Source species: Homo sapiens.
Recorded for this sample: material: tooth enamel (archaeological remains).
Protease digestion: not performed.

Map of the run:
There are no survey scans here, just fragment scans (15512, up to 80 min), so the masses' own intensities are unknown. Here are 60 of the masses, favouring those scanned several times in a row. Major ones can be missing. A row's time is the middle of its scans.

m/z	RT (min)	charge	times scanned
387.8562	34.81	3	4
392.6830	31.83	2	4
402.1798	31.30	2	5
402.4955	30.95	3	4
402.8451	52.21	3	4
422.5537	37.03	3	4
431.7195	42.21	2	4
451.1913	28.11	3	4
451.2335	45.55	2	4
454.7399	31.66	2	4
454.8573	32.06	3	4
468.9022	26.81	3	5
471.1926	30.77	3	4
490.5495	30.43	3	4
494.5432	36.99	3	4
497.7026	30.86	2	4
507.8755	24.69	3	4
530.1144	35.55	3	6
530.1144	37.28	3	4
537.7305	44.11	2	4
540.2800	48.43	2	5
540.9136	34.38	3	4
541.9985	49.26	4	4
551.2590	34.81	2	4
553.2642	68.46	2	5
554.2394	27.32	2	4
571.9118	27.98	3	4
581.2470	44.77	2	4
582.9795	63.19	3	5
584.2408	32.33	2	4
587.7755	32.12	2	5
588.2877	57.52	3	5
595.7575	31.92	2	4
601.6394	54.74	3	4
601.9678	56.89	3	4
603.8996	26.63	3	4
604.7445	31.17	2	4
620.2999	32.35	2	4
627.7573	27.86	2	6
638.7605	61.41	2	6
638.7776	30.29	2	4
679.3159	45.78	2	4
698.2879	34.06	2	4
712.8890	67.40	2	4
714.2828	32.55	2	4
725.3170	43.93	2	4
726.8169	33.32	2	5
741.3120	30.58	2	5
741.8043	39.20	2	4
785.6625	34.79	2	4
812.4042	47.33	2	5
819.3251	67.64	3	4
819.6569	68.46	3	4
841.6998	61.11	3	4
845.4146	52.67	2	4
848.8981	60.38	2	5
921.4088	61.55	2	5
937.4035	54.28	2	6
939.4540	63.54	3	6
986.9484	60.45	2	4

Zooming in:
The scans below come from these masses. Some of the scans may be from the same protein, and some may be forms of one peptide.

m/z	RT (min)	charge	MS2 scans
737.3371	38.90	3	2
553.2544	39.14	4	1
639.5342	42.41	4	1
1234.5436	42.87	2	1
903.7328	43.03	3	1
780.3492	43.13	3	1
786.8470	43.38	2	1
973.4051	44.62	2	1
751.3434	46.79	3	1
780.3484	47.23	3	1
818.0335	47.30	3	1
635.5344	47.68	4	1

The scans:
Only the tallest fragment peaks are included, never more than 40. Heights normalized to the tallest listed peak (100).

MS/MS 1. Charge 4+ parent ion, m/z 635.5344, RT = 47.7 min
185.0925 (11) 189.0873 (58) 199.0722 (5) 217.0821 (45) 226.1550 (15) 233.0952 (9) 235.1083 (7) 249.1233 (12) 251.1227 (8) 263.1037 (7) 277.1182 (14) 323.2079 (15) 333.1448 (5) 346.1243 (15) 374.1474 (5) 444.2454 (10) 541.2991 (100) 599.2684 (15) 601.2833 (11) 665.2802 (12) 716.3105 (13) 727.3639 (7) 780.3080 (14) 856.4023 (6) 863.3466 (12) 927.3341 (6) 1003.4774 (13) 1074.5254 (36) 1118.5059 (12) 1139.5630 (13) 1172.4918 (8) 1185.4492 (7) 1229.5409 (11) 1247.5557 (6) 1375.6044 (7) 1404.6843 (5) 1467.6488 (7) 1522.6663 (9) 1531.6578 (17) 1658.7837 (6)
Explained peaks: {"189.0873": "a2", "199.0722": "b2-H2O", "217.0821": "b2", "226.1550": "internal KP", "235.1083": "internal DF-CO", "249.1233": "internal FE-CO", "263.1037": "internal DF", "277.1182": "internal FE", "323.2079": "internal PPK", "346.1243": "b3", "444.2454": "y4", "541.2991": "y5", "599.2684": "internal PKEED", "1139.5630": "y10", "1658.7837": "y14"}
Suggested sequence: SEEMFEQDFEKPKEEDPPKAE
Match probability: 0.90
Next best: -

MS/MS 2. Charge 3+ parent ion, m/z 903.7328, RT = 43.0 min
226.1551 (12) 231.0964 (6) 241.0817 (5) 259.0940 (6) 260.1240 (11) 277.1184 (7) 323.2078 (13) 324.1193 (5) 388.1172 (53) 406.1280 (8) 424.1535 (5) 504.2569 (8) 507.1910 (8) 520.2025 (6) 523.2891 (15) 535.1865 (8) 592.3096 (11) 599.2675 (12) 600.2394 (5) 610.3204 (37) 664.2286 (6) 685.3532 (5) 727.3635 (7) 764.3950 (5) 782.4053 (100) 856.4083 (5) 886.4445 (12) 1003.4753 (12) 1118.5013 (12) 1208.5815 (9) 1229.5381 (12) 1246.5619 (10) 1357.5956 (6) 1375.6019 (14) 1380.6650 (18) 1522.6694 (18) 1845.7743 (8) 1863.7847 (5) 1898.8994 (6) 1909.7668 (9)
Explained peaks: {"226.1551": "internal KP", "231.0964": "a2", "241.0817": "b2-H2O", "259.0940": "b2", "260.1240": "y3", "277.1184": "internal FE", "323.2078": "internal PPK", "388.1172": "b3-H2O", "406.1280": "b3", "424.1535": "internal EM[Oxidation]F", "520.2025": "internal FEQD", "523.2891": "internal PPKAE", "535.1865": "b4-H2O", "599.2675": "internal PKEED", "610.3204": "internal PPKAES", "664.2286": "b5-H2O", "685.3532": "y7", "764.3950": "y8-H2O", "782.4053": "y8", "1380.6650": "y13", "1863.7847": "b15-CH4SO", "1909.7668": "b15-H2O"}
Suggested sequence: EEM[Oxidation]FEQDFEKPKEEDPPKAESPG
Match probability: 0.90
Next best: -

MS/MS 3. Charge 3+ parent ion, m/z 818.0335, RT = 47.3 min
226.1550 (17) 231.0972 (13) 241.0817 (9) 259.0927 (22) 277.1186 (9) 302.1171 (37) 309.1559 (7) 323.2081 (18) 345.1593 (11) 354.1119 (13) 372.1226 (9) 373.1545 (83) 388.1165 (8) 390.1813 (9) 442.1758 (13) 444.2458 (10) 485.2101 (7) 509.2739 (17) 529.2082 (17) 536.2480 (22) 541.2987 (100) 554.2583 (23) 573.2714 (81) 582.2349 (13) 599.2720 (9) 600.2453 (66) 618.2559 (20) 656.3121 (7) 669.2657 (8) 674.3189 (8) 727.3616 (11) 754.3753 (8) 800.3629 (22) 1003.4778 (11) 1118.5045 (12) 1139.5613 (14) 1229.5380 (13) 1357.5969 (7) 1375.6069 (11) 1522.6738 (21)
Compared with scan 1, the neutral mass is about 87.03 Da lighter. Recurring here: scan 1's y4, y5 and y10. Moved by the same mass: scan 1's b3 to 259.0927 (b2 here).
Explained peaks: {"231.0972": "a2", "241.0817": "b2-H2O", "259.0927": "b2", "323.2081": "internal PPK", "372.1226": "b3-H2O", "444.2458": "y4", "541.2987": "y5", "599.2720": "internal PKEED", "1139.5613": "y10"}
Suggested sequence: EEMFEQDFEKPKEEDPPKAE
Match probability: 0.90
Next best: -

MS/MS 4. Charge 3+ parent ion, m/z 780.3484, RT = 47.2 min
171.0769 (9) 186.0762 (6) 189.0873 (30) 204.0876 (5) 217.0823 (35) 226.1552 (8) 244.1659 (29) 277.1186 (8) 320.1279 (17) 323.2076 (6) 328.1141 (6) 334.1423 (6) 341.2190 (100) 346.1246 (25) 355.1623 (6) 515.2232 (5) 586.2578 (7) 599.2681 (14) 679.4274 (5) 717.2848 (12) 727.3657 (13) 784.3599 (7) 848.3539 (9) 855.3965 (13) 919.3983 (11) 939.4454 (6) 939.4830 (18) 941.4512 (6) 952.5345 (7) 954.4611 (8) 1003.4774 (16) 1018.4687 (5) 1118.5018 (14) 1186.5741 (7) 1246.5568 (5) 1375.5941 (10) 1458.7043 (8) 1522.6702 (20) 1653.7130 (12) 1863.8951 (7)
Compared with scan 1, this peptide measures about 200.09 Da lighter. The peaks in common include scan 1's b2 and b3. Shifted by that mass: scan 1's y4 to 244.1659 (y2 here), y5 to 341.2190 (y3 here), y10 to 939.4830 (y8 here), y14 to 1458.7043 (y12 here).
Explained peaks: {"189.0873": "a2", "217.0823": "b2", "226.1552": "y2-H2O", "244.1659": "y2", "277.1186": "internal FE", "323.2076": "y3-H2O", "328.1141": "b3-H2O", "341.2190": "y3", "346.1246": "b3", "599.2681": "internal PKEED", "939.4830": "y8", "1458.7043": "y12"}
Suggested sequence: SEEMFEQDFEKPKEEDPPK
Match probability: 0.90
Next best: -

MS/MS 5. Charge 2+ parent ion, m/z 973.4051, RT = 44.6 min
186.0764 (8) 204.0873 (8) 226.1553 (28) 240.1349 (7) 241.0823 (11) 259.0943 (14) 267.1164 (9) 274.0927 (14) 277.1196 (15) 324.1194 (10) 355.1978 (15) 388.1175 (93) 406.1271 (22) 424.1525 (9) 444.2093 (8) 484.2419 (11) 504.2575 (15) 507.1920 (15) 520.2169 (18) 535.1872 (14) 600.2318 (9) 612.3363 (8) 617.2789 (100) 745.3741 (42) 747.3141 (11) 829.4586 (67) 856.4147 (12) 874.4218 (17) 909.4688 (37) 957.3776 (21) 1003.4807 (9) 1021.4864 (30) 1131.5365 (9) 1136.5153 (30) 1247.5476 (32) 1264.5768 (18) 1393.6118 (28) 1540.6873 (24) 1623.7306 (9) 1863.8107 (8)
Against scan 2, the neutral mass is about 763.38 Da lighter. The peaks in common include scan 2's b2 and b3. Shifted by that mass: that scan's y13 to 617.2789 (y5 here).
Explained peaks: {"226.1553": "internal KP", "241.0823": "b2-H2O", "259.0943": "b2", "277.1196": "internal FE", "355.1978": "internal EKP", "388.1175": "b3-H2O", "406.1271": "b3", "424.1525": "internal EM[Oxidation]F", "484.2419": "internal PKEE", "520.2169": "y4", "535.1872": "b4-H2O", "617.2789": "y5", "745.3741": "y6", "856.4147": "y7-H2O", "874.4218": "y7", "1003.4807": "y8-H2O", "1021.4864": "y8", "1136.5153": "y9", "1247.5476": "y10-NH3", "1264.5768": "y10", "1393.6118": "y11", "1540.6873": "y12", "1623.7306": "y13-CH4SO"}
Suggested sequence: EEM[Oxidation]FEQDFEKPKEED
Match probability: 0.99
Next best: -

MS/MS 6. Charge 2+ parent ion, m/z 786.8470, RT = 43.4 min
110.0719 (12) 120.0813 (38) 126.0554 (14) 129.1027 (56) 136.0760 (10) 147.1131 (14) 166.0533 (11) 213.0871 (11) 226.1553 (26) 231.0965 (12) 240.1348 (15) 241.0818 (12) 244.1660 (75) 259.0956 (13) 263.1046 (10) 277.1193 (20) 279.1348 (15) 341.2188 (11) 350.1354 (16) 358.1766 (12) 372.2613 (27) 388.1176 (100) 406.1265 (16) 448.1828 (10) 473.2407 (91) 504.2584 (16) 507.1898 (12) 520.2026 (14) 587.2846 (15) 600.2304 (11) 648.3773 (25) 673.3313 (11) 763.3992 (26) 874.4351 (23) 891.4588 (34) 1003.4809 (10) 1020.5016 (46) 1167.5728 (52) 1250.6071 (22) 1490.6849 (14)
Compared with scan 5, this peptide measures about 373.12 Da lighter. Shared peaks include scan 5's b2 and b3. Moved by the same mass: scan 5's y5 to 244.1660 (y2 here), y6 to 372.2613 (y3 here), y8 to 648.3773 (y5 here), y9 to 763.3992 (y6 here), y10 to 891.4588 (y7 here).
Explained peaks: {"120.0813": "immonium F", "129.1027": "y1-H2O", "147.1131": "y1", "226.1553": "y2-H2O", "231.0965": "a2", "241.0818": "b2-H2O", "244.1660": "y2", "259.0956": "b2", "263.1046": "internal DF", "277.1193": "internal FE", "372.2613": "y3", "388.1176": "b3-H2O", "406.1265": "b3", "520.2026": "internal FEQD", "648.3773": "y5", "763.3992": "y6", "874.4351": "y7-NH3", "891.4588": "y7", "1003.4809": "y8-NH3", "1020.5016": "y8", "1167.5728": "y9", "1250.6071": "y10-CH4SO"}
Suggested sequence: EEM[Oxidation]FEQDFEKPK
Match probability: 0.99
Next best: -

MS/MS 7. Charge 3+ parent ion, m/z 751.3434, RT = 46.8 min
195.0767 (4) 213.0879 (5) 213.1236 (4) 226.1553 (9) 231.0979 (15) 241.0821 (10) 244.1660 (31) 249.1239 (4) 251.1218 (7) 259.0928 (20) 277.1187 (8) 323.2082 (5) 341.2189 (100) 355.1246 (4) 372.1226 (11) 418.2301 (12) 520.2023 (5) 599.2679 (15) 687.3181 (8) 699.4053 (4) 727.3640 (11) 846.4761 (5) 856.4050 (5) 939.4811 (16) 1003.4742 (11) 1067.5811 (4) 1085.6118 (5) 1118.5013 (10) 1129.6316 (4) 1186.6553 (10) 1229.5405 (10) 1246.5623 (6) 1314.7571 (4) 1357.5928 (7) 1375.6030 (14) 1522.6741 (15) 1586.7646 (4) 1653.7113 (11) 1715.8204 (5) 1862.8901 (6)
Compared with scan 4, this peptide measures about 87.01 Da lighter. Recurring here: scan 4's y2, y3 and y8.
Explained peaks: {"213.0879": "internal DP", "226.1553": "y2-H2O", "231.0979": "a2", "241.0821": "b2-H2O", "244.1660": "y2", "249.1239": "internal FE-CO", "259.0928": "b2", "277.1187": "internal FE", "323.2082": "y3-H2O", "341.2189": "y3", "372.1226": "b3-H2O", "520.2023": "internal FEQD", "599.2679": "internal PKEED", "939.4811": "y8", "1067.5811": "y9", "1586.7646": "y13", "1715.8204": "y14", "1862.8901": "y15"}
Suggested sequence: EEMFEQDFEKPKEEDPPK
Match probability: 0.90
Next best: -

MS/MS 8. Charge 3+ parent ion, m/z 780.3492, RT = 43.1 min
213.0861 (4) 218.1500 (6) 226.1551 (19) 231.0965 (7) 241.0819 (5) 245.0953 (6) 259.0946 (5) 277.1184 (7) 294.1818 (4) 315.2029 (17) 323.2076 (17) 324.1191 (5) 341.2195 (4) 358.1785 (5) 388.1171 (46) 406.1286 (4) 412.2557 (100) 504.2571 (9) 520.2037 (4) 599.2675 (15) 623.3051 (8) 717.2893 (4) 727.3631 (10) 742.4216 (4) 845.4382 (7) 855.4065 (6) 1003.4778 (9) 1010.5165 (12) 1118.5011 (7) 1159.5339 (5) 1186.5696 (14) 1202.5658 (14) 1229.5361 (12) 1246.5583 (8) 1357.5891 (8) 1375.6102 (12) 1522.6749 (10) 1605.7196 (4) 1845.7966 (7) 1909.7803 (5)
Relative to scan 2, this peptide measures about 370.15 Da lighter. The peaks in common include that scan's b2 and b3. Moved by the same mass: scan 2's y7 to 315.2029 (y3 here), y8 to 412.2557 (y4 here), y13 to 1010.5165 (y9 here).
Explained peaks: {"213.0861": "internal DP", "218.1500": "y2", "226.1551": "internal KP", "231.0965": "a2", "241.0819": "b2-H2O", "259.0946": "b2", "277.1184": "internal FE", "315.2029": "y3", "323.2076": "internal PPK", "388.1171": "b3-H2O", "406.1286": "b3", "412.2557": "y4", "520.2037": "internal FEQD", "599.2675": "internal PKEED", "1010.5165": "y9", "1909.7803": "b15-H2O"}
Suggested sequence: EEM[Oxidation]FEQDFEKPKEEDPPKA
Match probability: 0.90
Next best: -

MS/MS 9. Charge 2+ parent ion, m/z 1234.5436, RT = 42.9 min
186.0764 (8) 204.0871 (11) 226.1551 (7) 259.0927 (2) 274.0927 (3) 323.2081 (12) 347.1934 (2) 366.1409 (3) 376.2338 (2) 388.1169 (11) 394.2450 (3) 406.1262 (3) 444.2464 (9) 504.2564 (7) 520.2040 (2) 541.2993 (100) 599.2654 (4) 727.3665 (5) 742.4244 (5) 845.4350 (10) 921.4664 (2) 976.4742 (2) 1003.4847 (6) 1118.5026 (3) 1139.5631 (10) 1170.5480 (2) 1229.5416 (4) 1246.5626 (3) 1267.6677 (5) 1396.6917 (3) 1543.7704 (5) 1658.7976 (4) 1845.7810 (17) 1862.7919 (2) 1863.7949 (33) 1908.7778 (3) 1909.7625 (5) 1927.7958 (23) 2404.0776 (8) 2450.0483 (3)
Against scan 3, the neutral mass is about 15.99 Da heavier. Shared peaks include that scan's b2, y4, y5 and y10.
Explained peaks: {"226.1551": "internal KP", "259.0927": "b2", "323.2081": "internal PPK", "347.1934": "y3", "388.1169": "b3-H2O", "394.2450": "internal PPKA", "406.1262": "b3", "444.2464": "y4", "520.2040": "internal FEQD", "541.2993": "y5", "599.2654": "internal PKEED", "1139.5631": "y10", "1267.6677": "y11", "1396.6917": "y12", "1543.7704": "y13", "1658.7976": "y14", "1863.7949": "b15-CH4SO", "1927.7958": "b15"}
Suggested sequence: EEM[Oxidation]FEQDFEKPKEEDPPKAE
Match probability: 0.99
Next best: -

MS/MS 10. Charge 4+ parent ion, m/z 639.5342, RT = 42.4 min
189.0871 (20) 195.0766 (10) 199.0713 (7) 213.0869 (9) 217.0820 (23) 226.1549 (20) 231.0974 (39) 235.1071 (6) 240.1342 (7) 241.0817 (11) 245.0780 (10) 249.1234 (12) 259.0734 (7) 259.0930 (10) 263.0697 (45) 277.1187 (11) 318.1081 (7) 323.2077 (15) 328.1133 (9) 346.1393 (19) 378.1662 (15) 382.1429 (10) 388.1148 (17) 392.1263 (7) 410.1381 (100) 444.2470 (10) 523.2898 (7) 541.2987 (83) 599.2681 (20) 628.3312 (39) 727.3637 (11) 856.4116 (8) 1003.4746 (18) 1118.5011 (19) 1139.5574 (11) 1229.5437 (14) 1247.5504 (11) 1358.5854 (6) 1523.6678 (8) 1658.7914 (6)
Against scan 1, this peptide measures about 16.00 Da heavier. Recurring here: scan 1's b2, y4, y5, y10 and y14.
Explained peaks: {"189.0871": "a2", "199.0713": "b2-H2O", "217.0820": "b2", "323.2077": "internal PPK", "328.1133": "b3-H2O", "444.2470": "y4", "523.2898": "y5-H2O", "541.2987": "y5", "599.2681": "internal PKEED", "1139.5574": "y10", "1658.7914": "y14"}
Suggested sequence: SEEM[Oxidation]FEQDFEKPKEEDPPKAE
Match probability: 0.90
Next best: -

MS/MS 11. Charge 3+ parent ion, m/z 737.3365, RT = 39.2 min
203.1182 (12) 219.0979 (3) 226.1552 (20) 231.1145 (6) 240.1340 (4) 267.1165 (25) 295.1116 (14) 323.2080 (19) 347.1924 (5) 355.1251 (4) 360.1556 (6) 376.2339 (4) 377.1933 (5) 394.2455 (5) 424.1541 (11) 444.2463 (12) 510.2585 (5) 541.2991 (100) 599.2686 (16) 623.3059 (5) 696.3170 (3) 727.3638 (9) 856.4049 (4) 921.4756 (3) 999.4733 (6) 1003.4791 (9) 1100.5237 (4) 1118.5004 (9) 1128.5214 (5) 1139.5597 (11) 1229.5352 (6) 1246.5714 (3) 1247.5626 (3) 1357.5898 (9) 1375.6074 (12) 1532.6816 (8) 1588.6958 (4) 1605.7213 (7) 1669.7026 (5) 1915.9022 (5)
Compared with scan 9, the neutral mass is about 258.08 Da lighter. Recurring here: scan 9's y3, y4, y5 and y10. Shifted by that mass: that scan's b15 to 1669.7026 (b13 here).
Explained peaks: {"219.0979": "y2", "226.1552": "internal KP", "231.1145": "b2-CH4SO", "267.1165": "a2", "295.1116": "b2", "323.2080": "internal PPK", "347.1924": "y3", "360.1556": "b3-CH4SO", "394.2455": "internal PPKA", "424.1541": "b3", "444.2463": "y4", "541.2991": "y5", "599.2686": "internal PKEED", "696.3170": "internal PKEEDP", "1139.5597": "y10", "1669.7026": "b13", "1915.9022": "y16"}
Suggested sequence: M[Oxidation]FEQDFEKPKEEDPPKAE
Match probability: 0.90
Next best: -

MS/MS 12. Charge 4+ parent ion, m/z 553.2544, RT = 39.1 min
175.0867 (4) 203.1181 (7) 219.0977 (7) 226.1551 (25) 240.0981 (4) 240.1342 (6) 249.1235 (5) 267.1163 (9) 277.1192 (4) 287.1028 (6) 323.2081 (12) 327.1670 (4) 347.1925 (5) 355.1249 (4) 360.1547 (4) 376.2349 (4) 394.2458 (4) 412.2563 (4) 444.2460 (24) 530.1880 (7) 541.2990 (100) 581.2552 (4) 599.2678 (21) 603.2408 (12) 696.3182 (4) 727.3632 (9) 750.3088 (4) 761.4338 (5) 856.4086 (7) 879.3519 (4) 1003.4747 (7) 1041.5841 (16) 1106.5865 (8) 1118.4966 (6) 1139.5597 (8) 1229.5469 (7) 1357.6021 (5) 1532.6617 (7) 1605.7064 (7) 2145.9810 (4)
Same neutral mass as scan 11, at another charge and at about the same time. Shared peaks include scan 11's y2, y3, y4, y5 and y10.
Explained peaks: {"219.0977": "y2", "267.1163": "a2", "323.2081": "internal PPK", "347.1925": "y3", "360.1547": "b3-CH4SO", "394.2458": "internal PPKA", "444.2460": "y4", "541.2990": "y5", "599.2678": "internal PKEED", "603.2408": "b5-CH4SO", "696.3182": "internal PKEEDP", "750.3088": "b6-CH4SO", "879.3519": "b7-CH4SO", "1139.5597": "y10", "1605.7064": "b13-CH4SO"}
Suggested sequence: M[Oxidation]FEQDFEKPKEEDPPKAE
Match probability: 0.90
Next best: -

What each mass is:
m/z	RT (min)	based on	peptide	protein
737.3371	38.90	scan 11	M[Oxidation]FEQDFEKPKEEDPPKAE	ENAM
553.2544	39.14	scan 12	M[Oxidation]FEQDFEKPKEEDPPKAE	ENAM
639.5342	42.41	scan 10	SEEM[Oxidation]FEQDFEKPKEEDPPKAE	ENAM
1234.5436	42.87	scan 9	EEM[Oxidation]FEQDFEKPKEEDPPKAE	ENAM
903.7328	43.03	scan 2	EEM[Oxidation]FEQDFEKPKEEDPPKAESPG	ENAM
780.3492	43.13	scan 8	EEM[Oxidation]FEQDFEKPKEEDPPKA	ENAM
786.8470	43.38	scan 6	EEM[Oxidation]FEQDFEKPK	ENAM
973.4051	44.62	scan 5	EEM[Oxidation]FEQDFEKPKEED	ENAM
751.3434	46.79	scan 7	EEMFEQDFEKPKEEDPPK	ENAM
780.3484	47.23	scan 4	SEEMFEQDFEKPKEEDPPK	ENAM
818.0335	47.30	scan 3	EEMFEQDFEKPKEEDPPKAE	ENAM
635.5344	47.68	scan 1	SEEMFEQDFEKPKEEDPPKAE	ENAM

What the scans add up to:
- Scans 1, 2, 3, 4, 5, 6, 7, 8, 9, 10, 11 and 12: 9 peptides of Enamelin (ENAM, Q9NRM1). These scans cover residues 216-239 of its 1142 residues.